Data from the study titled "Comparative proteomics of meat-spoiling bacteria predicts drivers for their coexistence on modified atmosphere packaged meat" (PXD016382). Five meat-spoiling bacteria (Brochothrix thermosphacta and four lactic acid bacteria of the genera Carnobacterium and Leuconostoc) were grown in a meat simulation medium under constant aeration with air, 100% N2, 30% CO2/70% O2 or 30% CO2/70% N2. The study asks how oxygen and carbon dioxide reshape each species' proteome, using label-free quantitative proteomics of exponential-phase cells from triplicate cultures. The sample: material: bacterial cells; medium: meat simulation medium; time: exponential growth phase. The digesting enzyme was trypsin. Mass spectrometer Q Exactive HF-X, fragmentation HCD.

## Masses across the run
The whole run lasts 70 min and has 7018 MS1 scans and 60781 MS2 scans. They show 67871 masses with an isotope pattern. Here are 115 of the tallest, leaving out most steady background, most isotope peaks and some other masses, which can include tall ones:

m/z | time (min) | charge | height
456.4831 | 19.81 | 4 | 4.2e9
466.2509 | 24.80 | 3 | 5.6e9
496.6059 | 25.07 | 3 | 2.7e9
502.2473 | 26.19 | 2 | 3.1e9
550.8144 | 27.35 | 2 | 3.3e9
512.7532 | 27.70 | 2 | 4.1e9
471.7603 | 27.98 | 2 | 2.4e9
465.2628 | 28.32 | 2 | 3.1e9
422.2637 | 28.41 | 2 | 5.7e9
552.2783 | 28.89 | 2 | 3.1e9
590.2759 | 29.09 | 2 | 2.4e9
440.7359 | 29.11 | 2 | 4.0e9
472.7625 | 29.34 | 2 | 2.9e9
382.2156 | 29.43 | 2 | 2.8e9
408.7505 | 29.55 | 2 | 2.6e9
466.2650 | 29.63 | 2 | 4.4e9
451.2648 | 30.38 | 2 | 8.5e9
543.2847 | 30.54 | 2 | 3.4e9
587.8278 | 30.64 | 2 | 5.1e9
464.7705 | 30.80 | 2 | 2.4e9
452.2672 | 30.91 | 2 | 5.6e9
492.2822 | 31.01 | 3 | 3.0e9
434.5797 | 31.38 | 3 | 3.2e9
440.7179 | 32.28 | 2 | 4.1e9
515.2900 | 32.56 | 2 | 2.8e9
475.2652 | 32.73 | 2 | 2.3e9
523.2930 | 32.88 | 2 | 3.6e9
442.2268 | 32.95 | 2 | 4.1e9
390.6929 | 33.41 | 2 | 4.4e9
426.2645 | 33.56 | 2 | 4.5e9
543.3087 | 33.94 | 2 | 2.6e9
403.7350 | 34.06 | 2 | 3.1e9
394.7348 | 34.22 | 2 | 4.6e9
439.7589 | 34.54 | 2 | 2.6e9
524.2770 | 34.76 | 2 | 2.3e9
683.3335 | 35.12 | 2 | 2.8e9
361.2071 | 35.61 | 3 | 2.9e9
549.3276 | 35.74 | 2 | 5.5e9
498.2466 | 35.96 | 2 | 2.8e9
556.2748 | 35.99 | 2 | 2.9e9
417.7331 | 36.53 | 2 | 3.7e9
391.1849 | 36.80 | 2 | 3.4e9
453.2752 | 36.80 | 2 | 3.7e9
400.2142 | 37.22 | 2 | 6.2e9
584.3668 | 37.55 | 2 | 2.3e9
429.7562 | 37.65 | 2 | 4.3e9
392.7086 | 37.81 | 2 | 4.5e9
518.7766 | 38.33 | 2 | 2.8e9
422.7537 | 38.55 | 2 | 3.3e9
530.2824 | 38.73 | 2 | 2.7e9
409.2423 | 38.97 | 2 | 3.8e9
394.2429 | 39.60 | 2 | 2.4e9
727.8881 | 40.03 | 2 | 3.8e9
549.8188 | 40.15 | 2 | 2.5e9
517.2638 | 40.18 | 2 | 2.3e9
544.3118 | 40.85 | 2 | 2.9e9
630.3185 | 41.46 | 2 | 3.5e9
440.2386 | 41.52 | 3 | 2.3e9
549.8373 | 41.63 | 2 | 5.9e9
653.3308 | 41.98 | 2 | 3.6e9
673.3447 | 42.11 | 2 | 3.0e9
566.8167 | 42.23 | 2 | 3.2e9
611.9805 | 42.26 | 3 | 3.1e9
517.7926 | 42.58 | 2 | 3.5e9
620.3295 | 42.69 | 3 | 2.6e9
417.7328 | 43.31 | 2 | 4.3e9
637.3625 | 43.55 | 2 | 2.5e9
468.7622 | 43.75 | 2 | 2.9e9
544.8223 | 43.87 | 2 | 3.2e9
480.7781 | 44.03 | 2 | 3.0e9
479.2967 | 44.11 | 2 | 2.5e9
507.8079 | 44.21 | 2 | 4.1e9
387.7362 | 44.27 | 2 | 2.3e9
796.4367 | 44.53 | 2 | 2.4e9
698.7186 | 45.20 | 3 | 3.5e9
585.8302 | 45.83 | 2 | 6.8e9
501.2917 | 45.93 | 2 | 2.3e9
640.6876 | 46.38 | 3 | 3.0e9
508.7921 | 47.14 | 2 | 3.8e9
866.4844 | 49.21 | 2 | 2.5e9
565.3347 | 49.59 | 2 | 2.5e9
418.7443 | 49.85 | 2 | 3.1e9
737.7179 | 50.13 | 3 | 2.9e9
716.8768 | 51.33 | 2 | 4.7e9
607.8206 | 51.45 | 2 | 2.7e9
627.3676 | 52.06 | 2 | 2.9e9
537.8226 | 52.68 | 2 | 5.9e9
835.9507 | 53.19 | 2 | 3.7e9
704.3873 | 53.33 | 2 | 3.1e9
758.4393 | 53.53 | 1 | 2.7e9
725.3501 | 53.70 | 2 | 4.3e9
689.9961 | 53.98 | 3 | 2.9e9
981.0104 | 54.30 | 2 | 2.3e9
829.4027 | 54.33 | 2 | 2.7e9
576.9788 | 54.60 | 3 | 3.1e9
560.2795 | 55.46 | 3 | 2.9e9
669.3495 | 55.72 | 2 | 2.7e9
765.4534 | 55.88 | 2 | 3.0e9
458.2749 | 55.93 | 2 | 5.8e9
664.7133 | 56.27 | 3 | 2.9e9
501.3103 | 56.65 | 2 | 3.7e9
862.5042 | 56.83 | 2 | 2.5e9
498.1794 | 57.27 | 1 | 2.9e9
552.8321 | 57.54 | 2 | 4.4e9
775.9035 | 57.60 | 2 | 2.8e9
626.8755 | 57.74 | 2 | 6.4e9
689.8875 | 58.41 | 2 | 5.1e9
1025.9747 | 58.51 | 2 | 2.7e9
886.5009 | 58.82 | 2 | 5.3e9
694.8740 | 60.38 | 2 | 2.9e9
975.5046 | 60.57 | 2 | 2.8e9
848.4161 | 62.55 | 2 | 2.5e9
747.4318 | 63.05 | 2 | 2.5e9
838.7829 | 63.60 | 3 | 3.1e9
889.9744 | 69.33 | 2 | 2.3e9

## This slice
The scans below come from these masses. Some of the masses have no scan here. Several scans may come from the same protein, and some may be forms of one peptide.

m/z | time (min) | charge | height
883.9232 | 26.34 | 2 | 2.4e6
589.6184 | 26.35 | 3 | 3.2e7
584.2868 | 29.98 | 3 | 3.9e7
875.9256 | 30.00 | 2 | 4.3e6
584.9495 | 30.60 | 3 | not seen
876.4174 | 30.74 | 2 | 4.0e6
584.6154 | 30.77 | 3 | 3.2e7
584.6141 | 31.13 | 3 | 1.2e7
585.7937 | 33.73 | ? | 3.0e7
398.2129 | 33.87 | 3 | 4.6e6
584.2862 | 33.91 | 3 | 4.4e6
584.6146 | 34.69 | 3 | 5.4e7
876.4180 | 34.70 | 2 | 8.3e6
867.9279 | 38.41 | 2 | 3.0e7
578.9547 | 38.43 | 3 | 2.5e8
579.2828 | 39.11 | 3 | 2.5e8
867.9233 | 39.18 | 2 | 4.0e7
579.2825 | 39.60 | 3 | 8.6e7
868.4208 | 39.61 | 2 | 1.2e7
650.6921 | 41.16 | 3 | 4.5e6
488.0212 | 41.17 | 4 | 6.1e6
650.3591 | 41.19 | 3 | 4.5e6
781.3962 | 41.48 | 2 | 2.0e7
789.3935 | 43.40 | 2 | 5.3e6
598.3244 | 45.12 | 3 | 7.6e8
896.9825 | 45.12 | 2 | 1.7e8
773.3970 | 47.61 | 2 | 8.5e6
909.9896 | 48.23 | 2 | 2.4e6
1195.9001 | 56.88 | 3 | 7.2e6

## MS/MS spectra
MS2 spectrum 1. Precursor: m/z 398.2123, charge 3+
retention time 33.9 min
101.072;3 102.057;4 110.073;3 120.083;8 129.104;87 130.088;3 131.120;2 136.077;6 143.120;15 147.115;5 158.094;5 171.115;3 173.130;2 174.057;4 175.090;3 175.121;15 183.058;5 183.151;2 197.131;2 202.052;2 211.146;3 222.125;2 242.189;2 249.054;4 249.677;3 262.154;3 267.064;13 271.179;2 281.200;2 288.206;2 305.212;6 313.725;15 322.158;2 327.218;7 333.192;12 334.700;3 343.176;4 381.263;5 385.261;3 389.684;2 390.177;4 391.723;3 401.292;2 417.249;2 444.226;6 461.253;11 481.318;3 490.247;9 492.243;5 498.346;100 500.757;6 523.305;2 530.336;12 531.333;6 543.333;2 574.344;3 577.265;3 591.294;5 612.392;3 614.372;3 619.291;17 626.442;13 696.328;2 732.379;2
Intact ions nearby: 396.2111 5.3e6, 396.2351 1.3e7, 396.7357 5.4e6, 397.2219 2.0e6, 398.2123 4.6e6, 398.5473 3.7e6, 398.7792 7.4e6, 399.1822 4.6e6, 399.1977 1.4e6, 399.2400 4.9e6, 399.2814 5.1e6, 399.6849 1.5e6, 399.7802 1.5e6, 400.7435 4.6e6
Peak assignments: 175.121: y1 +R; 262.154: y2 +S; 333.192: y3 +A; 461.253: y4 +Q; 574.344: y5 +L; 343.176: b3 +REG; 490.247: b4 +F; 619.291: b5 +E; 732.379: b6 +L; 158.094: y1-NH3; 444.226: y4-NH3; 222.125: y4-H2O^2+; 500.757: b9-H2O^2+; 591.294: a5; 101.072: imm. Q; 102.057: imm. E; 120.083: imm. F
Suggested sequence: REGFELQASR 0.99
From: Large ribosomal subunit assembly factor BipA (typA, A0AB35FWT7)

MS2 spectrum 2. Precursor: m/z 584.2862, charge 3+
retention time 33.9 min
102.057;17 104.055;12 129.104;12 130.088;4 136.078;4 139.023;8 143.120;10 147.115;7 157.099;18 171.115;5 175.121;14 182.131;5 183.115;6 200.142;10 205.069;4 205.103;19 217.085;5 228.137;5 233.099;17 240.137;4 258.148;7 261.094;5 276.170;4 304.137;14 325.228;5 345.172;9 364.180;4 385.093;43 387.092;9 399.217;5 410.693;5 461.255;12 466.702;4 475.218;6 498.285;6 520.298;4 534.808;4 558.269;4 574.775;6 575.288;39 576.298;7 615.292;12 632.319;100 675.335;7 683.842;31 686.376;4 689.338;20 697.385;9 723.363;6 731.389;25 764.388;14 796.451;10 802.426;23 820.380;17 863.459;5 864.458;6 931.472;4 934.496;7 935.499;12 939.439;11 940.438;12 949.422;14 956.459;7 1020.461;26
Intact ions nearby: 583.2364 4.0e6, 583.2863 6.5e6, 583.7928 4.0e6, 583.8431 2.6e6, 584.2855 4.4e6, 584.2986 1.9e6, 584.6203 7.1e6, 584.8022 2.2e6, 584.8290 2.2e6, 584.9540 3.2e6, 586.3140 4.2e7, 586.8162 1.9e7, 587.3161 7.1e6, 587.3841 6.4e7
Peak assignments: 175.121: y1 +R; 276.170: y2 +T; 461.255: y4 +GQ; 632.319: y6 +GN; 731.389: y7 +V; 802.426: y8 +A; 931.472: y9 +E; 575.288: b5; 689.338: b6 +N; 345.172: b6^2+; 820.380: b7 +M; 410.693: b7^2+; 949.422: b8 +E; 475.218: b8^2+; 1020.461: b9 +A; 615.292: y6-NH3; 558.269: b5-NH3; 466.702: b8-NH3^2+; 956.459: b9-CH4SO; 129.104: internal VG-CO; 143.120: internal AV-CO; 157.099: internal VG; 171.115: internal AV; 200.142: internal IN-CO; 228.137: internal IN; 233.099: internal ME-CO; 261.094: internal ME; 102.057: imm. E; 104.055: imm. M
Suggested sequence: KGEM(+15.99)INMEAVGNGQTR 0.98
From: Large ribosomal subunit assembly factor BipA (typA, A0AB35FWT7)

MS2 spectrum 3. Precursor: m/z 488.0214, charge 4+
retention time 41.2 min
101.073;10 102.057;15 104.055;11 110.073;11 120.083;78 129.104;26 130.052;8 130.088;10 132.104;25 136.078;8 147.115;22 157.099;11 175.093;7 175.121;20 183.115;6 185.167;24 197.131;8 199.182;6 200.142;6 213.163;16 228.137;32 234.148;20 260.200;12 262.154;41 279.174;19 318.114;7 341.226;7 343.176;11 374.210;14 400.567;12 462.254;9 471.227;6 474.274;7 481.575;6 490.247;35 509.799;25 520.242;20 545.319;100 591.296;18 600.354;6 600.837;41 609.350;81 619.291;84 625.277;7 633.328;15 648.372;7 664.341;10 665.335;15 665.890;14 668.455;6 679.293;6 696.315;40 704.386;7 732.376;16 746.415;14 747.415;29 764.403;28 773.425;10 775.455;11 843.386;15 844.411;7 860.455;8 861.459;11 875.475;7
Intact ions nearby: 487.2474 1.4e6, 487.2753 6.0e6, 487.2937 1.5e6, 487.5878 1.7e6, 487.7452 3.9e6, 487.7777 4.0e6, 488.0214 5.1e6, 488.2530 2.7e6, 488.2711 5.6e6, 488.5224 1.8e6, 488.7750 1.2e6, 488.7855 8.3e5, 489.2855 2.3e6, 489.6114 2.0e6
Compared with scan 1, this peptide measures about 756.44 Da heavier. Recurring here: that scan's b3, b4, b5, b6 and y1.
Peak assignments: 175.121: y1 +R; 775.455: y6; 509.799: y8^2+ +SR; 545.319: y9^2+ +A; 609.350: y10^2+ +Q; 665.890: y11^2+ +L; 343.176: b3 +REG; 490.247: b4 +F; 619.291: b5 +E; 732.376: b6 +L; 600.837: y10-NH3^2+; 462.254: a4; 591.296: a5; 704.386: a6; 185.167: internal VI-CO; 200.142: internal QV-CO; 213.163: internal VI; 228.137: internal QV; 101.073: imm. Q; 102.057: imm. E; 120.083: imm. F; 136.078: imm. Y
Suggested sequence: REGFELQASRPQVIYR 0.99
From: Large ribosomal subunit assembly factor BipA (typA, A0AB35FWT7)

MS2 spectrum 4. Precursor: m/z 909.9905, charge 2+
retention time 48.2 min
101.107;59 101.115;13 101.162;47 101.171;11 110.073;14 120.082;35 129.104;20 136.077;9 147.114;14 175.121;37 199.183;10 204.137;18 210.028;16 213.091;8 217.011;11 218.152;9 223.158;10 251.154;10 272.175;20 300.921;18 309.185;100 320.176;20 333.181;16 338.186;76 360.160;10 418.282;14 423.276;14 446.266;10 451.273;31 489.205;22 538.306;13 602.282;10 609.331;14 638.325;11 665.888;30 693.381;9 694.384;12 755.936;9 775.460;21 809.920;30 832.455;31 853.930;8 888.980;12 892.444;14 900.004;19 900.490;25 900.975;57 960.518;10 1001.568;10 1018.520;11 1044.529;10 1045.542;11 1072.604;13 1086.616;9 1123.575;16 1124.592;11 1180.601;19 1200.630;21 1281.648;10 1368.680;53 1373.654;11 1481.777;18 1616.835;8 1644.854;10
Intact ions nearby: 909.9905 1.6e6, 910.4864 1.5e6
Compared with scan 3, the neutral mass is about 130.09 Da lighter. Recurring here: scan 3's y1, y6 and y11^2+. Shifted by that mass: that scan's b3 to 213.091 (b2 here), b4 to 360.160 (b3 here), b5 to 489.205 (b4 here), b6 to 602.282 (b5 here).
Peak assignments: 175.121: y1 +R; 338.186: y2 +Y; 451.273: y3 +I; 775.460: y6 +PQV; 665.888: y11^2+; 832.455: y14^2+ +GFE; 213.091: b2 +(+26.02)-EG; 360.160: b3 +F; 489.205: b4 +E; 602.282: b5 +L; 1044.529: b9; 1368.680: b12 +PQV; 1481.777: b13 +I; 1644.854: b14 +Y; 320.176: y2-H2O; 1001.568: y8-NH3; 1072.604: y9-NH3; 1123.575: b10-H2O; 900.975: p-H2O^2+; 120.082: imm. F; 136.077: imm. Y
Suggested sequence: (+26.02)-EGFELQASRPQVIYR 0.90
From: Large ribosomal subunit assembly factor BipA (typA, A0AB35FWT7)

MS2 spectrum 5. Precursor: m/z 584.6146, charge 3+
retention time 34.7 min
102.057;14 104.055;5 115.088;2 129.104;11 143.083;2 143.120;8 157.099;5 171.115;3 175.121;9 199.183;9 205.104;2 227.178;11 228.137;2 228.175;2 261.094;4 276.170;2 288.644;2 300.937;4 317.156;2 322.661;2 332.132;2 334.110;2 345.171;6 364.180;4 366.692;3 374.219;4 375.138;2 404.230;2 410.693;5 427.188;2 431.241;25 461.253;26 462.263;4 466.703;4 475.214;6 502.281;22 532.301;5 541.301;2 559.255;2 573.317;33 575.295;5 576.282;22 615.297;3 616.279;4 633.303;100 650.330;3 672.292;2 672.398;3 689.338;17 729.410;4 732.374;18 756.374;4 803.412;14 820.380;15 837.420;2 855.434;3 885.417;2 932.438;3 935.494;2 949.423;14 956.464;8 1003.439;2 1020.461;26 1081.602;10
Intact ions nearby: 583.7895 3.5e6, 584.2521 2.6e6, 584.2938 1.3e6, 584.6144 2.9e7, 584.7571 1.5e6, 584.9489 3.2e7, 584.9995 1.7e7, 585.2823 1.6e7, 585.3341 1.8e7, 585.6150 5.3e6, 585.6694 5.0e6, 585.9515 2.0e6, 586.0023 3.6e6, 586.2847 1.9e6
Relative to scan 2, the neutral mass is about 0.99 Da heavier. Recurring here: that scan's b7, b7^2+, b8, b8^2+, b9, y1, y2 and y4. Moved by the same mass: scan 2's y6 to 633.303, y7 to 732.374, y8 to 803.412.
Peak assignments: 175.121: y1 +R; 276.170: y2 +T; 404.230: y3 +Q; 461.253: y4 +G; 576.282: y5 +N(+0.98); 288.644: y5^2+; 633.303: y6 +G; 317.156: y6^2+; 732.374: y7 +V; 366.692: y7^2+; 803.412: y8 +A; 575.295: b5; 689.338: b6 +N; 345.171: b6^2+; 820.380: b7 +M; 410.693: b7^2+; 949.423: b8 +E; 475.214: b8^2+; 1020.461: b9 +A; 559.255: y5-NH3; 615.297: y6-H2O; 616.279: y6-NH3; 466.703: b8-NH3^2+; 956.464: b9-CH4SO; 1003.439: b9-NH3; 129.104: internal VG-CO; 143.120: internal AV-CO; 157.099: internal VG; 171.115: internal AV; 228.137: internal IN; 261.094: internal ME; 332.132: internal MEA; 334.110: internal GEM(+15.99); 375.138: internal NME; 102.057: imm. E; 104.055: imm. M
Suggested sequence: KGEM(+15.99)INMEAVGN(+0.98)GQTR 0.99
From: Large ribosomal subunit assembly factor BipA (typA, A0AB35FWT7)

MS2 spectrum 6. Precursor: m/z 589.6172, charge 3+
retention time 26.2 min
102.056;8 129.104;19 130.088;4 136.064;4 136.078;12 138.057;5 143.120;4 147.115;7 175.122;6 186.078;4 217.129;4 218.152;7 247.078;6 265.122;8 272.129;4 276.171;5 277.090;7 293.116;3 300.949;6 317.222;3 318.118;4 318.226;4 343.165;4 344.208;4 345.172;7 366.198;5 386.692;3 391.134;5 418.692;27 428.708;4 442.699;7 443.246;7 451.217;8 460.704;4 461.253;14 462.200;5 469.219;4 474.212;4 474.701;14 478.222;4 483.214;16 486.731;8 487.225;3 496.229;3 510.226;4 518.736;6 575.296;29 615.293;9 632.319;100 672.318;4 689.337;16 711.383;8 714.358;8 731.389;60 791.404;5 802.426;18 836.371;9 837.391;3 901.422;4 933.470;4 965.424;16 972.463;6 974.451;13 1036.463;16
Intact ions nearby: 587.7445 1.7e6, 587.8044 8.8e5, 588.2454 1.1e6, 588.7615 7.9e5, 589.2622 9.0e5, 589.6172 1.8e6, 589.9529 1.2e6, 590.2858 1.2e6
Relative to scan 2, the neutral mass is about 15.99 Da heavier. The peaks in common include that scan's b6, b6^2+, y1, y2, y4, y6, y7 and y8. Shifted by that mass, divided by the ion's charge: that scan's b7 to 836.371, b7^2+ to 418.692, b8 to 965.424, b8^2+ to 483.214, b9 to 1036.463.
Peak assignments: 175.122: y1 +R; 276.171: y2 +T; 461.253: y4 +GQ; 632.319: y6 +GN; 731.389: y7 +V; 366.198: y7^2+; 802.426: y8 +A; 462.200: b4; 575.296: b5 +I; 689.337: b6 +N; 345.172: b6^2+; 836.371: b7 +M(+15.99); 418.692: b7^2+; 965.424: b8 +E; 483.214: b8^2+; 1036.463: b9 +A; 518.736: b9^2+; 443.246: y4-H2O; 615.293: y6-NH3; 714.358: y7-NH3; 672.318: b6-NH3; 901.422: b8-CH4SO; 474.212: b8-H2O^2+; 474.701: b8-NH3^2+; 972.463: b9-CH4SO; 510.226: b9-NH3^2+; 277.090: internal EM(+15.99); 391.134: internal NM(+15.99)E; 102.056: imm. E
Suggested sequence: KGEM(+15.99)INM(+15.99)EAVGNGQTR 0.99
From: Large ribosomal subunit assembly factor BipA (typA, A0AB35FWT7)

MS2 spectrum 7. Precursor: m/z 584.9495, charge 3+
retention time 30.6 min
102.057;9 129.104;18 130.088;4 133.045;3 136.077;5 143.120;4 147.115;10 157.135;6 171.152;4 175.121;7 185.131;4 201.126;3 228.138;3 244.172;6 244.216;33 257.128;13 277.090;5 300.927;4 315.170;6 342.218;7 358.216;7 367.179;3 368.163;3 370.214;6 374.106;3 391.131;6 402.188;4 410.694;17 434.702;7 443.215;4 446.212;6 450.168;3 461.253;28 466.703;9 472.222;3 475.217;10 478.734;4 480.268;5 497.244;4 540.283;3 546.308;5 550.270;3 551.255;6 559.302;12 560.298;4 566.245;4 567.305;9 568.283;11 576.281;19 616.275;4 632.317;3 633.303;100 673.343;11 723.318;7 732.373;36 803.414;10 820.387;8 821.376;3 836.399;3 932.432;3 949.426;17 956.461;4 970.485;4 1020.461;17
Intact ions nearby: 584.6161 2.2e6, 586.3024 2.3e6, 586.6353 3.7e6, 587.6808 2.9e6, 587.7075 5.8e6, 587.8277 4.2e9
Peak assignments: 175.121: y1 +R; 461.253: y4 +GQT; 576.281: y5 +N(+0.98); 633.303: y6 +G; 732.373: y7 +V; 803.414: y8 +A; 315.170: b3 +KGE; 446.212: b4 +M; 559.302: b5 +I; 673.343: b6 +N; 820.387: b7 +M(+15.99); 410.694: b7^2+; 949.426: b8 +E; 475.217: b8^2+; 1020.461: b9 +A; 616.275: y6-NH3; 466.703: b8-NH3^2+; 956.461: b9-CH4SO; 228.138: internal IN; 277.090: internal M(+15.99)E; 391.131: internal NM(+15.99)E; 102.057: imm. E
Suggested sequence: KGEMINM(+15.99)EAVGN(+0.98)GQTR at M+1 0.90
From: Large ribosomal subunit assembly factor BipA (typA, A0AB35FWT7)

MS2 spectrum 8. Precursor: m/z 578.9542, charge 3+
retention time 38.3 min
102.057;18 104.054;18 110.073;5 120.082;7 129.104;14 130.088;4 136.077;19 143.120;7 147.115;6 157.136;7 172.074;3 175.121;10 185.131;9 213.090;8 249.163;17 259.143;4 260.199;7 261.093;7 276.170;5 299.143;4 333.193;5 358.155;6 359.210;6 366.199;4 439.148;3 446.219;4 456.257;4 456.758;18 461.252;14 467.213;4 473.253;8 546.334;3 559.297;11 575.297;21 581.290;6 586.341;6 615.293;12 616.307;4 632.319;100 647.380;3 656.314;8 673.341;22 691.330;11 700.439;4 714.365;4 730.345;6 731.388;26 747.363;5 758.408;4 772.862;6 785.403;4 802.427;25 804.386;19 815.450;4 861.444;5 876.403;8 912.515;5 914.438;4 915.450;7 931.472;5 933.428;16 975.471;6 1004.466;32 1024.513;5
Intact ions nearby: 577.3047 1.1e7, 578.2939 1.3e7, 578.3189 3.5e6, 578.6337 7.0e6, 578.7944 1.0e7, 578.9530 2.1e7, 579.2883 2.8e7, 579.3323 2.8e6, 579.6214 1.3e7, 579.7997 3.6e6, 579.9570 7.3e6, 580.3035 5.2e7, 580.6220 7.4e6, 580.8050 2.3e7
Against scan 2, the neutral mass is about 16.00 Da lighter. Shared peaks include that scan's y1, y2, y4, y6, y7, y8 and y9. Shifted by that mass, divided by the ion's charge: that scan's b5 to 559.297, b6 to 673.341, b7 to 804.386, b8 to 933.428, b8^2+ to 467.213.
Peak assignments: 175.121: y1 +R; 276.170: y2 +T; 461.252: y4 +GQ; 575.297: y5 +N; 632.319: y6 +G; 731.388: y7 +V; 366.199: y7^2+; 802.427: y8 +A; 931.472: y9 +E; 559.297: b5; 673.341: b6 +N; 804.386: b7 +M; 933.428: b8 +E; 467.213: b8^2+; 1004.466: b9 +A; 730.345: b14^2+; 259.143: y2-NH3; 615.293: y6-NH3; 714.365: y7-NH3; 785.403: y8-NH3; 914.438: y9-NH3; 656.314: b6-NH3; 172.074: internal GN; 261.093: internal EM; 102.057: imm. E; 104.054: imm. M
Suggested sequence: KGEMINMEAVGNGQTR 0.99
From: Large ribosomal subunit assembly factor BipA (typA, A0AB35FWT7)

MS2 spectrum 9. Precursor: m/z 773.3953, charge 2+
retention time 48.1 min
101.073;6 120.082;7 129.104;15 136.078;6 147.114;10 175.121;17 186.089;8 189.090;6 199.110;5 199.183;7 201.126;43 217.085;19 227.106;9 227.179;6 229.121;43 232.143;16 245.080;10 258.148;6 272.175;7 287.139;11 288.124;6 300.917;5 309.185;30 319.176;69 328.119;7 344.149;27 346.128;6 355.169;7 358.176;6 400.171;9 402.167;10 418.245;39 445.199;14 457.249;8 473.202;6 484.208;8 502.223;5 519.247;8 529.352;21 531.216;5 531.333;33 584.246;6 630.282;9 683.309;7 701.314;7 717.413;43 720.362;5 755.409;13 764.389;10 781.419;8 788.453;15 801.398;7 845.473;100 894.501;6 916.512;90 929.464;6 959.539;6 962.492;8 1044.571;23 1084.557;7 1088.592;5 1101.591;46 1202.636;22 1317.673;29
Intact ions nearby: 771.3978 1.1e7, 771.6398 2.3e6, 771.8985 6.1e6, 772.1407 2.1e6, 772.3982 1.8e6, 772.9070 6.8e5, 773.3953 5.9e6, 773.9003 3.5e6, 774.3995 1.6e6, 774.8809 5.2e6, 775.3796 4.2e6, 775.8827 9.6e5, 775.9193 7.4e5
Peak assignments: 175.121: y1 +R; 232.143: y2 +G; 319.176: y3 +S; 418.245: y4 +V; 531.333: y5 +L; 717.413: y6 +W; 788.453: y7 +A; 845.473: y8 +G; 916.512: y9 +A; 1044.571: y10 +Q; 1101.591: y11 +G; 1202.636: y12 +T; 1317.673: y13 +D; 229.121: b2 +VE; 344.149: b3 +D; 445.199: b4 +T; 502.223: b5 +G; 630.282: b6 +Q; 701.314: b7 +A; 1084.557: y11-NH3; 484.208: b5-H2O; 683.309: b7-H2O; 201.126: a2; 764.389: p-H2O^2+; 186.089: internal GQ; 189.090: internal DT-CO; 217.085: internal DT; 245.080: internal ED; 287.139: internal TGQ; 328.119: internal EDT-H2O; 346.128: internal EDT; 358.176: internal TGQA; 402.167: internal DTGQ; 101.073: imm. Q
Suggested sequence: VEDTGQAGAWLVSGR 0.99
From: Large ribosomal subunit assembly factor BipA (typA, A0AB35FWT7)

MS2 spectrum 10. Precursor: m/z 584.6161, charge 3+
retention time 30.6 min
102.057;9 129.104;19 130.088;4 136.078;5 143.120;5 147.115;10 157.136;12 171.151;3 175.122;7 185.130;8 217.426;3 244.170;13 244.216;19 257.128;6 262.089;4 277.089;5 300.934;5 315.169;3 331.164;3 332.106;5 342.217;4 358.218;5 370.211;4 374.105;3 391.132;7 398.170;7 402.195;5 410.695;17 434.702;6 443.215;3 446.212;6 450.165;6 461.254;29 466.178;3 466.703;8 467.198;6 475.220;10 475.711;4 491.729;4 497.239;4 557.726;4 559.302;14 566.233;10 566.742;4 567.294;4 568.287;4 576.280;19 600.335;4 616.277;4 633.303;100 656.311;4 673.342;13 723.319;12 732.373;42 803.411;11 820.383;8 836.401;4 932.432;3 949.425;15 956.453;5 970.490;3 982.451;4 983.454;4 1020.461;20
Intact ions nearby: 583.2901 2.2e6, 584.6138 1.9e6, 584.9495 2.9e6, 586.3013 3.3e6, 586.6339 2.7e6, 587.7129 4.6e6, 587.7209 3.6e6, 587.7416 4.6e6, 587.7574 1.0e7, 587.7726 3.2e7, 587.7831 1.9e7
Same precursor as scan 5, but 4 min earlier. A modification may sit on another residue here, which would move the fragments between the two sites. The peaks in common include scan 5's b8^2+, b9, y1, y4, y5, y6, y7 and y8.
Peak assignments: 175.122: y1 +R; 461.254: y4 +GQT; 576.280: y5 +N(+0.98); 633.303: y6 +G; 732.373: y7 +V; 803.411: y8 +A; 315.169: b3 +KGE; 446.212: b4 +M; 559.302: b5 +I; 673.342: b6 +N; 820.383: b7 +M(+15.99); 410.695: b7^2+; 949.425: b8 +E; 475.220: b8^2+; 1020.461: b9 +A; 616.277: y6-NH3; 656.311: b6-NH3; 466.703: b8-NH3^2+; 262.089: internal NM(+15.99); 277.089: internal M(+15.99)E; 391.132: internal NM(+15.99)E; 102.057: imm. E
Suggested sequence: KGEMINM(+15.99)EAVGN(+0.98)GQTR 0.99
From: Large ribosomal subunit assembly factor BipA (typA, A0AB35FWT7)

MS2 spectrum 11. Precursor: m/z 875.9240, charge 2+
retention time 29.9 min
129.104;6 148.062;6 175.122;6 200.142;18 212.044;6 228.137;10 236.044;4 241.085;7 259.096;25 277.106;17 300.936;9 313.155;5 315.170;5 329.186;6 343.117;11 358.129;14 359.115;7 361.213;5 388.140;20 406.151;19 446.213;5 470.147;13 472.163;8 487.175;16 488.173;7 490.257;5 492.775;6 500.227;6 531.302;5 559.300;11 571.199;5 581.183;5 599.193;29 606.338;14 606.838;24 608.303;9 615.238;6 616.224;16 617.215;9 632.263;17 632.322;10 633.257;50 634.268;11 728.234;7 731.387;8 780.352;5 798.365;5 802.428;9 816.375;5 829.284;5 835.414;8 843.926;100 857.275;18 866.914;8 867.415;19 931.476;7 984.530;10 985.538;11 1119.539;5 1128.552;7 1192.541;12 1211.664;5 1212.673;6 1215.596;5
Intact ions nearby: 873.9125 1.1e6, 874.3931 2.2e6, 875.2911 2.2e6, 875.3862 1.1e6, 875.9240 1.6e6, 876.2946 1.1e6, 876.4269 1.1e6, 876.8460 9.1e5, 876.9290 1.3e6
The same neutral mass as scan 2, in a different charge state, but 4 min earlier. A modification may sit on another residue here, which would move the fragments between the two sites. The peaks in common include scan 2's y1, y6, y7, y8 and y9.
Peak assignments: 175.122: y1 +R; 632.322: y6; 731.387: y7 +V; 802.428: y8 +A; 931.476: y9 +E; 1192.541: y11 +NM(+15.99); 315.170: b3 +KGE; 446.213: b4 +M; 559.300: b5 +I; 1119.539: b10; 1128.552: y11-CH4SO; 780.352: b15-NH3^2+; 531.302: a5; 843.926: p-CH4SO^2+; 866.914: p-H2O^2+; 867.415: p-NH3^2+
Suggested sequence: KGEMINM(+15.99)EAVGNGQTR 0.90
From: Large ribosomal subunit assembly factor BipA (typA, A0AB35FWT7)

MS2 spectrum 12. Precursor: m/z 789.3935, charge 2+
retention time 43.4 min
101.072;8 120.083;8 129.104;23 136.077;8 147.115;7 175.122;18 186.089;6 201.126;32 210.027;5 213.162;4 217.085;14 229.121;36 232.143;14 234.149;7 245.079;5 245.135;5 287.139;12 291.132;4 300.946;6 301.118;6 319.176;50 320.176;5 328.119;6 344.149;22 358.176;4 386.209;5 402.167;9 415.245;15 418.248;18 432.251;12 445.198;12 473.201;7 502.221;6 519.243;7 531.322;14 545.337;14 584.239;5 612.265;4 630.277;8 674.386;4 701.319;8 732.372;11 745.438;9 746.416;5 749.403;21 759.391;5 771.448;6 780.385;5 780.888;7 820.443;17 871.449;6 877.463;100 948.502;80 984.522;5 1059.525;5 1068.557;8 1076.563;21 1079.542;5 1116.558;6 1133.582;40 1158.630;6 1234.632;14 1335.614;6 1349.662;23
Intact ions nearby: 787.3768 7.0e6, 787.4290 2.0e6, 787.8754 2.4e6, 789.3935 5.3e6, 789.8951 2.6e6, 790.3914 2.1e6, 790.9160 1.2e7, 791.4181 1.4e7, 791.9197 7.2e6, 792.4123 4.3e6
Relative to scan 9, the neutral mass is about 32.00 Da heavier. Recurring here: that scan's b4, b5, b6, b7, y1, y2, y3 and y4. Moved by the same mass: scan 9's y6 to 749.403, y7 to 820.443, y8 to 877.463, y9 to 948.502, y10 to 1076.563.
Peak assignments: 175.122: y1 +R; 232.143: y2 +G; 319.176: y3 +S; 418.248: y4 +V; 749.403: y6 +W(+31.99)L; 820.443: y7 +A; 877.463: y8 +G; 948.502: y9 +A; 1076.563: y10 +Q; 1133.582: y11 +G; 1234.632: y12 +T; 1349.662: y13 +D; 229.121: b2 +VE; 344.149: b3 +D; 445.198: b4 +T; 502.221: b5 +G; 630.277: b6 +Q; 701.319: b7 +A; 732.372: y6-NH3; 1059.525: y10-NH3; 1116.558: y11-NH3; 612.265: b6-H2O; 201.126: a2; 780.385: p-H2O^2+; 186.089: internal GQ; 213.162: internal LV; 217.085: internal DT; 245.079: internal ED; 287.139: internal TGQ; 358.176: internal TGQA; 402.167: internal DTGQ; 101.072: imm. Q; 780.888: p-H2O^2+ isotope
Suggested sequence: VEDTGQAGAW(+31.99)LVSGR 0.90
From: Large ribosomal subunit assembly factor BipA (typA, A0AB35FWT7)

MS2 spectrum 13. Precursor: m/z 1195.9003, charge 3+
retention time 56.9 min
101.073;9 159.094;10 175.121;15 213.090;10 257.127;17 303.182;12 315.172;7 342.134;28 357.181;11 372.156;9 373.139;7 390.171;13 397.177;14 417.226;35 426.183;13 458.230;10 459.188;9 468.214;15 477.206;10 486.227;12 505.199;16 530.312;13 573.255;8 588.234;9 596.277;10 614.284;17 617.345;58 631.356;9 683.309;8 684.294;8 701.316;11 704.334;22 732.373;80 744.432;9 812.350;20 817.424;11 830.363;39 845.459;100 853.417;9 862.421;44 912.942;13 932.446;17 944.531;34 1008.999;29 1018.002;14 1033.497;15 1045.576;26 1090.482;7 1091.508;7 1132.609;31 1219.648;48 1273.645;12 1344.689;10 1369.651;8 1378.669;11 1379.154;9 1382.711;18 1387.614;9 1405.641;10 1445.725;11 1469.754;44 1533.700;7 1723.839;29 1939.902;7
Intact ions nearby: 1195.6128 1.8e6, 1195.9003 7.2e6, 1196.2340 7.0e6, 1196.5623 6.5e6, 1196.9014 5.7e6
Peak assignments: 175.121: y1 +R; 303.182: y2 +Q; 417.226: y3 +N; 530.312: y4 +L; 617.345: y5 +S; 732.373: y6 +D; 845.459: y7 +I; 944.531: y8 +V; 1045.576: y9 +T; 1132.609: y10 +S; 1219.648: y11 +S; 1382.711: y12 +Y; 1723.839: y15 +PDE; 862.421: y15^2+; 912.942: y16^2+ +T; 1939.902: y17 +D; 1378.669: y24^2+; 486.227: b5; 614.284: b6 +Q; 701.316: b7 +S; 830.363: b8 +E; 1090.482: b10 +PY; 1405.641: b13 +ESV; 1533.700: b14 +Q; 853.417: y15-H2O^2+; 1018.002: y18-H2O^2+; 1369.651: y24-H2O^2+; 397.177: b4-H2O; 468.214: b5-H2O; 596.277: b6-H2O; 683.309: b7-H2O; 684.294: b7-NH3; 812.350: b8-H2O; 1387.614: b13-H2O; 458.230: a5; 213.090: internal PD; 257.127: internal GAQ; 315.172: internal SVQ; 342.134: internal PDE; 357.181: internal QID; 372.156: internal DGAQ; 390.171: internal EPY; 477.206: internal SEPY; 505.199: internal PDEY; 704.334: internal PYESVQ; 101.073: imm. Q
Suggested sequence: EIDGAQSEPYESVQIDTPDEYSSTVIDSLNQR 0.99
From: Large ribosomal subunit assembly factor BipA (typA, A0AB35FWT7)

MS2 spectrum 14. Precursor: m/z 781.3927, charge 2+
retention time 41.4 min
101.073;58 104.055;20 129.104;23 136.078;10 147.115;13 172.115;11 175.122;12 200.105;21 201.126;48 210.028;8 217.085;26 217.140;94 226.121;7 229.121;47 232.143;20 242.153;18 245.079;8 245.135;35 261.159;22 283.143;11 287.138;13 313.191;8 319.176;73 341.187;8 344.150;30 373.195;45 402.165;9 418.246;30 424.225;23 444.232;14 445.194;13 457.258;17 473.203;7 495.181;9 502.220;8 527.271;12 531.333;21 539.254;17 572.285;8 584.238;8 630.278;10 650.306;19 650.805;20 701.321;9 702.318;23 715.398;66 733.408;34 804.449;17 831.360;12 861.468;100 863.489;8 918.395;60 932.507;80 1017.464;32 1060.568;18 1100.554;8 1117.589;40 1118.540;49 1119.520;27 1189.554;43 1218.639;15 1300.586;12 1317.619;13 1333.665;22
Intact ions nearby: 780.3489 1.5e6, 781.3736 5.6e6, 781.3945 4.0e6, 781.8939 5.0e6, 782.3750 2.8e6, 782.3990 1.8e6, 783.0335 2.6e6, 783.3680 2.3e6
Compared with scan 9, this peptide measures about 15.99 Da heavier. Recurring here: that scan's b5, b6, b7, y1, y2, y3, y4 and y5. Moved by the same mass: that scan's y6 to 733.408, y7 to 804.449, y8 to 861.468, y9 to 932.507, y10 to 1060.568.
Peak assignments: 175.122: y1 +R; 232.143: y2 +G; 319.176: y3 +S; 418.246: y4 +V; 531.333: y5 +L; 733.408: y6 +W(+15.99); 804.449: y7 +A; 861.468: y8 +G; 932.507: y9 +A; 1060.568: y10 +Q; 1117.589: y11 +G; 1218.639: y12 +T; 1333.665: y13 +D; 229.121: b2 +VE; 344.150: b3 +D; 445.194: b4 +T; 502.220: b5 +G; 630.278: b6 +Q; 701.321: b7 +A; 715.398: y6-H2O; 1100.554: y11-NH3; 201.126: a2; 200.105: internal QA; 217.085: internal DT; 245.079: internal ED; 287.138: internal TGQ; 402.165: internal DTGQ; 444.232: internal GAW(+15.99)L; 101.073: imm. Q
Suggested sequence: VEDTGQAGAW(+15.99)LVSGR 0.90
From: Large ribosomal subunit assembly factor BipA (typA, A0AB35FWT7)

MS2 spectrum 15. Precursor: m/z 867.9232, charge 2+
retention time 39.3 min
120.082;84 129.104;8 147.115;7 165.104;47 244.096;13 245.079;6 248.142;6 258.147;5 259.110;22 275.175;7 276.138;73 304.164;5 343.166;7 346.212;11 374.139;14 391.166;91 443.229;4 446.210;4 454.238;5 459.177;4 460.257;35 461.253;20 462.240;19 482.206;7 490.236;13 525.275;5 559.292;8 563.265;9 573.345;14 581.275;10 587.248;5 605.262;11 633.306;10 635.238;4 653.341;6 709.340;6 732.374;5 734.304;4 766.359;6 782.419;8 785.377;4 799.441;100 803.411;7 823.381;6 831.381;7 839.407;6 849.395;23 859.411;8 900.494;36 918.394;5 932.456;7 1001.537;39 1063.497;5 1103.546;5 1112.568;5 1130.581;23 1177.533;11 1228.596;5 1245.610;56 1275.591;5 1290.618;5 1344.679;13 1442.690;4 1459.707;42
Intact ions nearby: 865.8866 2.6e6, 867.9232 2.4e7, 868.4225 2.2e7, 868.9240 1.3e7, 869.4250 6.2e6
Against scan 10, this peptide measures about 16.99 Da lighter. Shared peaks include that scan's b4, b5 and y4.
Peak assignments: 461.253: y4; 446.210: b4; 559.292: b5 +I; 443.229: y4-H2O; 785.377: y8-NH3; 766.359: y14-H2O^2+; 859.411: p-NH3^2+
Suggested sequence: KGEMINMEAVGNGQTR 0.60; else something else 0.40
From: Large ribosomal subunit assembly factor BipA (typA, A0AB35FWT7), if the peptide is right

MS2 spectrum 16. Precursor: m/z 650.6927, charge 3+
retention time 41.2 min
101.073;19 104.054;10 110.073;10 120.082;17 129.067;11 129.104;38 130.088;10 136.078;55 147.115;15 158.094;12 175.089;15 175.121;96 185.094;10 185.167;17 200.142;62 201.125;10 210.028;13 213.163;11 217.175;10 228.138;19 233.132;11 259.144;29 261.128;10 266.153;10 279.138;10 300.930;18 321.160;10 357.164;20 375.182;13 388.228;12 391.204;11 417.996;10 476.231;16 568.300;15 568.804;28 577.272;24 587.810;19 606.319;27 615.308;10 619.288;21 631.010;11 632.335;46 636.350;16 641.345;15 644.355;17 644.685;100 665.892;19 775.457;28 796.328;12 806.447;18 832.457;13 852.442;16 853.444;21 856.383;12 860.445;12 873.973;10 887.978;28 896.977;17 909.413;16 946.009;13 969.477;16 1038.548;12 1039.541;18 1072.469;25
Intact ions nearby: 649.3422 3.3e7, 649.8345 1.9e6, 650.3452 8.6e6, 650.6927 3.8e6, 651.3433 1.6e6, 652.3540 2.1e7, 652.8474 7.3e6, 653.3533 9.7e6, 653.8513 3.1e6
Peak assignments: 175.121: y1 +R; 775.457: y6; 388.228: y6^2+; 665.892: y11^2+; 832.457: y14^2+ +GFE; 896.977: y15^2+ +E; 619.288: b5; 860.445: b7 +LQ; 587.810: b10^2+ +ASR; 806.447: b14^2+; 887.978: b15^2+ +Y; 158.094: y1-NH3; 321.160: y2-NH3; 644.355: p-H2O^3+; 644.685: p-NH3^3+; 101.073: imm. Q; 120.082: imm. F; 136.078: imm. Y
Suggested sequence: REGFELQASRPQVIYR at M+1 0.85; else something else 0.15
From: Large ribosomal subunit assembly factor BipA (typA, A0AB35FWT7)

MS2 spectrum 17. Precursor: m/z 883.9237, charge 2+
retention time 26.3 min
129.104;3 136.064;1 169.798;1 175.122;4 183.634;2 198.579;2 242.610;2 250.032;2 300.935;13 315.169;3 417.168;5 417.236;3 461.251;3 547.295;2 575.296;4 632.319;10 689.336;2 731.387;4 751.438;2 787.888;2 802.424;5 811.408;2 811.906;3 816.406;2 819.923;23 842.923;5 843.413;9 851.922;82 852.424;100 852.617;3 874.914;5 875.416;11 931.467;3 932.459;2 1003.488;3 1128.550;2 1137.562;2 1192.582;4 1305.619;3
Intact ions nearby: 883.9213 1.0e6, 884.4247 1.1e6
The same neutral mass as scan 6, at another charge and at about the same time. Recurring here: scan 6's b5, b6, y1, y4, y6, y7 and y8.
Peak assignments: 175.122: y1 +R; 461.251: y4 +GQT; 632.319: y6 +GN; 731.387: y7 +V; 802.424: y8 +A; 931.467: y9 +E; 315.169: b3 +KGE; 575.296: b5 +M(+15.99)I; 689.336: b6 +N; 1128.550: y11-CH4SO; 547.295: a5; 851.922: p-CH4SO^2+; 874.914: p-H2O^2+; 852.424: p-CH4SO^2+ isotope
Suggested sequence: KGEM(+15.99)INM(+15.99)EAVGNGQTR 0.90
From: Large ribosomal subunit assembly factor BipA (typA, A0AB35FWT7)

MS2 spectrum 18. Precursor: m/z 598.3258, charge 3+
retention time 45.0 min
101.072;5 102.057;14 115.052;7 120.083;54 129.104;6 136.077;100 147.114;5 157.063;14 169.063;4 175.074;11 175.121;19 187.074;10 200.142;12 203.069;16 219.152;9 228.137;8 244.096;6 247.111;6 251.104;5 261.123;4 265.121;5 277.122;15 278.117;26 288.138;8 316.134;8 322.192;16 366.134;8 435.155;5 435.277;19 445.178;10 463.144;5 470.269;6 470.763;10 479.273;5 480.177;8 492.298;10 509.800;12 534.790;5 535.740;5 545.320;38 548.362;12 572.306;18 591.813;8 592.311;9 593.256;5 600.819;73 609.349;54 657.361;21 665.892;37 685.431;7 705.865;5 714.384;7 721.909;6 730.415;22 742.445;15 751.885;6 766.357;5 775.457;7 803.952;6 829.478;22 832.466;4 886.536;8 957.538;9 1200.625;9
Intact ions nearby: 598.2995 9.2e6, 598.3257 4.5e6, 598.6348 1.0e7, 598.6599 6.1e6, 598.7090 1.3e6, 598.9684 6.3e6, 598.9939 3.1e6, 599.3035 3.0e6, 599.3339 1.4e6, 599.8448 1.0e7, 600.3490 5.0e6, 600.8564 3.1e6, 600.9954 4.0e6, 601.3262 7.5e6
Against scan 4, the neutral mass is about 26.01 Da lighter. The peaks in common include that scan's y1, y6, y11^2+ and y14^2+. Moved by the same mass: that scan's b2 to 187.074.
Peak assignments: 175.121: y1 +R; 775.457: y6; 509.800: y8^2+ +SR; 545.320: y9^2+ +A; 609.349: y10^2+ +Q; 665.892: y11^2+ +L; 730.415: y12^2+ +E; 803.952: y13^2+ +F; 832.466: y14^2+ +G; 187.074: b2 +EG; 169.063: b2-H2O; 316.134: b3-H2O; 445.178: b4-H2O; 102.057: a1; 200.142: internal QV-CO; 228.137: internal QV; 277.122: internal FE; 101.072: imm. Q; 120.083: imm. F; 136.077: imm. Y
Suggested sequence: EGFELQASRPQVIYR 0.99
From: Large ribosomal subunit assembly factor BipA (typA, A0AB35FWT7)
Likely co-fragmented peptide: SDYNLGGEQSGHIIFR, 3+, precursor 598.30. Ions: 203.069: b2; 322.192: y2; 366.134: b3; 435.277: y3; 480.177: b4; 548.362: y4; 742.445: y6; 829.478: y7; 957.538: y8; 1200.625: y11

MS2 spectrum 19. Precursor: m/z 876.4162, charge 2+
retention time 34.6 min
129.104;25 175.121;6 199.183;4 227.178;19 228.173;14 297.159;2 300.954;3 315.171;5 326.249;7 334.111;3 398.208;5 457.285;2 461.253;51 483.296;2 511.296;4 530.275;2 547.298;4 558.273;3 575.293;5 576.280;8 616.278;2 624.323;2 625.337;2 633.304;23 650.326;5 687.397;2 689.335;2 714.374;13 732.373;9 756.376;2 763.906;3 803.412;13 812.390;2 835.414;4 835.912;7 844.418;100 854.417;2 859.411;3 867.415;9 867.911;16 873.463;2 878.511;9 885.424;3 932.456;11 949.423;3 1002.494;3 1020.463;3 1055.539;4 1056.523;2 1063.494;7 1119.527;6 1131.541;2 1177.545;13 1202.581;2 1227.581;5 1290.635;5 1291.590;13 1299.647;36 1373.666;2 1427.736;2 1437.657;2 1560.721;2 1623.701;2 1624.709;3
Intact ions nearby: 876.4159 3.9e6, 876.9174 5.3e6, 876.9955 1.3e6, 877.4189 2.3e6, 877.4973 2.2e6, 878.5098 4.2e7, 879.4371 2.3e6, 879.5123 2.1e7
Same neutral mass as scan 5, at another charge and at about the same time. Recurring here: that scan's b8, b9, y1, y4, y5, y6, y7 and y8.
Peak assignments: 175.121: y1 +R; 461.253: y4 +GQT; 576.280: y5 +N(+0.98); 633.304: y6 +G; 732.373: y7 +V; 803.412: y8 +A; 932.456: y9 +E; 1063.494: y10 +M; 1177.545: y11 +N; 1290.635: y12 +I; 1437.657: y13 +M(+15.99); 315.171: b3 +KGE; 575.293: b5 +M(+15.99)I; 689.335: b6 +N; 949.423: b8 +ME; 1020.463: b9 +A; 1119.527: b10 +V; 1291.590: b12 +GN(+0.98); 558.273: y5-H2O; 616.278: y6-NH3; 1373.666: y13-CH4SO; 297.159: b3-H2O; 398.208: b4-CH4SO; 511.296: b5-CH4SO; 625.337: b6-CH4SO; 756.376: b7-CH4SO; 885.424: b8-CH4SO; 1055.539: b10-CH4SO; 1227.581: b12-CH4SO; 547.298: a5; 844.418: p-CH4SO^2+; 867.415: p-H2O^2+; 867.911: p-NH3^2+; 334.111: internal GEM(+15.99)
Suggested sequence: KGEM(+15.99)INMEAVGN(+0.98)GQTR 0.99
From: Large ribosomal subunit assembly factor BipA (typA, A0AB35FWT7)

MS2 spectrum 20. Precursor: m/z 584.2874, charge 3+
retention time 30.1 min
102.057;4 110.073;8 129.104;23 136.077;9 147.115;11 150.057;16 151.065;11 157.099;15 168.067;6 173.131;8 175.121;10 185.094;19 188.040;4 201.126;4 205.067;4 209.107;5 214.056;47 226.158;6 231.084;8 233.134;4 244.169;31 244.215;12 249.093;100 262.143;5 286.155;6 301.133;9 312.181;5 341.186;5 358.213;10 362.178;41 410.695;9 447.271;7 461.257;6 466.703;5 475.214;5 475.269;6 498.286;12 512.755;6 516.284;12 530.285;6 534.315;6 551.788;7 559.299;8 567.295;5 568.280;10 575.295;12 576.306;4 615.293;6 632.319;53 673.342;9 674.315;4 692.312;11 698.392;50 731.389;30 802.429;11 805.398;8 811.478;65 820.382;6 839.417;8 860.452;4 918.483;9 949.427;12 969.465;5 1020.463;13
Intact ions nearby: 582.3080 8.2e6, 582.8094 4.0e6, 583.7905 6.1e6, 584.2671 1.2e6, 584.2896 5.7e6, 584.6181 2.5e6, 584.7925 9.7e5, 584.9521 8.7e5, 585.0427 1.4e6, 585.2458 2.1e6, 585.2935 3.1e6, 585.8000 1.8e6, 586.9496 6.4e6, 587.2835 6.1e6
Same precursor as scan 2, but 4 min earlier. A modification may sit on another residue here, which would move the fragments between the two sites. The peaks in common include scan 2's b8, b8^2+, b9, y1, y4, y6, y7 and y8.
Peak assignments: 175.121: y1 +R; 461.257: y4 +GQT; 575.295: y5 +N; 632.319: y6 +G; 731.389: y7 +V; 802.429: y8 +A; 559.299: b5; 673.342: b6 +N; 820.382: b7 +M(+15.99); 410.695: b7^2+; 949.427: b8 +E; 475.214: b8^2+; 1020.463: b9 +A; 674.315: b13^2+; 615.293: y6-NH3; 466.703: b8-NH3^2+; 102.057: imm. E
Suggested sequence: KGEMINM(+15.99)EAVGNGQTR 0.98
From: Large ribosomal subunit assembly factor BipA (typA, A0AB35FWT7)

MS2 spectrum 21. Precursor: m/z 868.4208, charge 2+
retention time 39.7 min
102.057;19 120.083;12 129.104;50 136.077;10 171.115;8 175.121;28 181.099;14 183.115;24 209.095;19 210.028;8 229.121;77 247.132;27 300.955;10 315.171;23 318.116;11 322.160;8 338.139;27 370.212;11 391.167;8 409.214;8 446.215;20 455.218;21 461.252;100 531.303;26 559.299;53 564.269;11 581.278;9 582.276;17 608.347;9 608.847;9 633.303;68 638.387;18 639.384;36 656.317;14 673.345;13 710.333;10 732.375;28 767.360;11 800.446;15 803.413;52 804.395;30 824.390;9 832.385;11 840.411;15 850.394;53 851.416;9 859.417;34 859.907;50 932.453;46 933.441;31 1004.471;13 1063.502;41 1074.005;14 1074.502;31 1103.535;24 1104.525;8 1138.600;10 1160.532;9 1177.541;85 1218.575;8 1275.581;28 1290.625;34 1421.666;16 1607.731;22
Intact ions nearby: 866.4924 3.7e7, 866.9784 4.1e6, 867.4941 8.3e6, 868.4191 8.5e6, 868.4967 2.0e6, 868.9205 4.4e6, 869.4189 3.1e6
Relative to scan 8, this peptide measures about 0.99 Da heavier. Recurring here: that scan's b5, b6, b7, b8, b9, y1 and y4. Moved by the same mass: that scan's y6 to 633.303, y7 to 732.375, y8 to 803.413, y9 to 932.453.
Peak assignments: 175.121: y1 +R; 461.252: y4 +GQT; 633.303: y6 +GN(+0.98); 732.375: y7 +V; 803.413: y8 +A; 932.453: y9 +E; 1063.502: y10 +M; 1177.541: y11 +N; 1290.625: y12 +I; 1421.666: y13 +M; 1607.731: y15 +GE; 315.171: b3 +KGE; 446.215: b4 +M; 559.299: b5 +I; 673.345: b6 +N; 804.395: b7 +M; 933.441: b8 +E; 1004.471: b9 +A; 1103.535: b10 +V; 1275.581: b12 +GN(+0.98); 656.317: b6-NH3; 531.303: a5; 859.417: p-H2O^2+; 859.907: p-NH3^2+; 171.115: internal AV; 318.116: internal GEM; 102.057: imm. E
Suggested sequence: KGEMINMEAVGN(+0.98)GQTR 0.99
From: Large ribosomal subunit assembly factor BipA (typA, A0AB35FWT7)

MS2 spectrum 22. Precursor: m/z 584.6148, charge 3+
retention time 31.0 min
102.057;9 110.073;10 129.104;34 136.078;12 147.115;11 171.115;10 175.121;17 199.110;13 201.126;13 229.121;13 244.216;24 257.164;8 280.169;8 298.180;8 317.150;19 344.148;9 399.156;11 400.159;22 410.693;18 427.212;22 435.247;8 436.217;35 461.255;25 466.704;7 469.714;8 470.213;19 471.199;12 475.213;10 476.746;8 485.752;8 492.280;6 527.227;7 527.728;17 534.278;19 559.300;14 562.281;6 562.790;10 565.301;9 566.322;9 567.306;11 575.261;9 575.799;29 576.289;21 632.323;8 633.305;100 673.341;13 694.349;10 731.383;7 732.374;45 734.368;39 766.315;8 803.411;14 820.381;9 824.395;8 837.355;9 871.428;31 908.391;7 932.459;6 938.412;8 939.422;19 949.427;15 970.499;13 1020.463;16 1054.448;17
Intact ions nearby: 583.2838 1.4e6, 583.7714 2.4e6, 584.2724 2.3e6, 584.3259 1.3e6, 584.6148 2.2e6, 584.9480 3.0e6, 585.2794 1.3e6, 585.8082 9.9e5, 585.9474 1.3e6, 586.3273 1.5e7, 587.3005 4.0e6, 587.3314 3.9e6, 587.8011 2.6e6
Same precursor as scan 5, but 4 min earlier. A modification may sit on another residue here, which would move the fragments between the two sites. Shared peaks include scan 5's b9, y1, y4, y5, y6, y6^2+, y7 and y8.
Peak assignments: 175.121: y1 +R; 461.255: y4 +GQT; 576.289: y5 +N(+0.98); 633.305: y6 +G; 317.150: y6^2+; 732.374: y7 +V; 803.411: y8 +A; 932.459: y9 +E; 559.300: b5; 673.341: b6 +N; 820.381: b7 +M(+15.99); 410.693: b7^2+; 949.427: b8 +E; 475.213: b8^2+; 1020.463: b9 +A; 466.704: b8-NH3^2+; 102.057: imm. E
Suggested sequence: KGEMINM(+15.99)EAVGN(+0.98)GQTR 0.98
From: Large ribosomal subunit assembly factor BipA (typA, A0AB35FWT7)

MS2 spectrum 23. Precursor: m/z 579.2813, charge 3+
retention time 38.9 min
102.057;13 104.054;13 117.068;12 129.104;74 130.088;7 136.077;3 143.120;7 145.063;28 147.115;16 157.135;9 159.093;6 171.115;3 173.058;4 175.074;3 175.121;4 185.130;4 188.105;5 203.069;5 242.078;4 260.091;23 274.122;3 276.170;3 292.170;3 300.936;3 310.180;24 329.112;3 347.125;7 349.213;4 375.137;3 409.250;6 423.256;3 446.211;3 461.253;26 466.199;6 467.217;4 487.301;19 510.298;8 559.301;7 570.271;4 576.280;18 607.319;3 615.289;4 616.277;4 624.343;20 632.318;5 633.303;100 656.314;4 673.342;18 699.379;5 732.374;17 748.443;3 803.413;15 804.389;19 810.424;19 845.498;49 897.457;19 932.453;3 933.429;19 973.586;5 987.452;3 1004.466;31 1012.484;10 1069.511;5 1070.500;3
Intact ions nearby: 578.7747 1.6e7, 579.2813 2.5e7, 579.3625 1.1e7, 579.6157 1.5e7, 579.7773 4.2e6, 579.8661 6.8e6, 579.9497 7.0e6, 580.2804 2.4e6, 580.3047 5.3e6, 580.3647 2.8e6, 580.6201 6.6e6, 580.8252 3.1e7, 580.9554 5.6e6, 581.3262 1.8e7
Same neutral mass as scan 21, at another charge. Shared peaks include scan 21's b8, b9, y1, y4, y6, y7, y8 and y9.
Peak assignments: 175.121: y1 +R; 276.170: y2 +T; 461.253: y4 +GQ; 576.280: y5 +N(+0.98); 633.303: y6 +G; 732.374: y7 +V; 803.413: y8 +A; 932.453: y9 +E; 446.211: b4; 559.301: b5 +I; 673.342: b6 +N; 804.389: b7 +M; 933.429: b8 +E; 467.217: b8^2+; 1004.466: b9 +A; 615.289: y6-H2O; 616.277: y6-NH3; 656.314: b6-NH3; 375.137: internal NME; 102.057: imm. E; 104.054: imm. M
Suggested sequence: KGEMINMEAVGN(+0.98)GQTR 0.99
From: Large ribosomal subunit assembly factor BipA (typA, A0AB35FWT7)

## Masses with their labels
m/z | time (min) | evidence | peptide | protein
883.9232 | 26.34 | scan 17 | KGEM(+15.99)INM(+15.99)EAVGNGQTR | typA
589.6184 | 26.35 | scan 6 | KGEM(+15.99)INM(+15.99)EAVGNGQTR | typA
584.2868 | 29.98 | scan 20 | KGEMINM(+15.99)EAVGNGQTR | typA
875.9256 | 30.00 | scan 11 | KGEMINM(+15.99)EAVGNGQTR | typA
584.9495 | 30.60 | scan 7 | KGEMINM(+15.99)EAVGN(+0.98)GQTR at M+1 | typA
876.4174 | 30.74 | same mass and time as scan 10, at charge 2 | KGEMINM(+15.99)EAVGN(+0.98)GQTR | typA
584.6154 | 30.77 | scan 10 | KGEMINM(+15.99)EAVGN(+0.98)GQTR | typA
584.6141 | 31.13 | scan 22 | KGEMINM(+15.99)EAVGN(+0.98)GQTR | typA
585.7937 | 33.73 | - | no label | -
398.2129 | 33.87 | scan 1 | REGFELQASR | typA
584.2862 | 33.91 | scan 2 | KGEM(+15.99)INMEAVGNGQTR | typA
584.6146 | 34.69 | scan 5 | KGEM(+15.99)INMEAVGN(+0.98)GQTR | typA
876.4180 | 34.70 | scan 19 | KGEM(+15.99)INMEAVGN(+0.98)GQTR | typA
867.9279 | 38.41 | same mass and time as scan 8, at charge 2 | KGEMINMEAVGNGQTR | typA
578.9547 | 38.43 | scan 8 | KGEMINMEAVGNGQTR | typA
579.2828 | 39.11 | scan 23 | KGEMINMEAVGN(+0.98)GQTR | typA
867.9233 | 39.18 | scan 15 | KGEMINMEAVGNGQTR (uncertain) | typA, if the peptide is right
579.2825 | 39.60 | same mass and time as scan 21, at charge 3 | KGEMINMEAVGN(+0.98)GQTR | typA
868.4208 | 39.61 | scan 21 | KGEMINMEAVGN(+0.98)GQTR | typA
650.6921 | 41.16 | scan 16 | REGFELQASRPQVIYR at M+1 | typA
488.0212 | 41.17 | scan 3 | REGFELQASRPQVIYR | typA
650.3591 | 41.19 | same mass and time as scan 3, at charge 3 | REGFELQASRPQVIYR | typA
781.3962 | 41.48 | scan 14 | VEDTGQAGAW(+15.99)LVSGR | typA
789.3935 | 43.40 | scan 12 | VEDTGQAGAW(+31.99)LVSGR | typA
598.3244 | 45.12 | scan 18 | EGFELQASRPQVIYR | typA
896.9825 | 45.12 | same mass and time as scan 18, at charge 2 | EGFELQASRPQVIYR | typA
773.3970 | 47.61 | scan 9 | VEDTGQAGAWLVSGR | typA
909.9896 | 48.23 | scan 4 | (+26.02)-EGFELQASRPQVIYR | typA
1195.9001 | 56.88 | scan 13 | EIDGAQSEPYESVQIDTPDEYSSTVIDSLNQR | typA

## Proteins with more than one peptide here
- Scans 1, 2, 3, 4, 5, 6, 7, 8, 9, 10, 11, 12, 13, 14, 16, 17, 18, 19, 20, 21, 22 and 23: 6 peptides of Large ribosomal subunit assembly factor BipA (typA, A0AB35FWT7). These scans cover residues 351-365 and 379-442 of its 613 residues. Scan 15 may belong here too.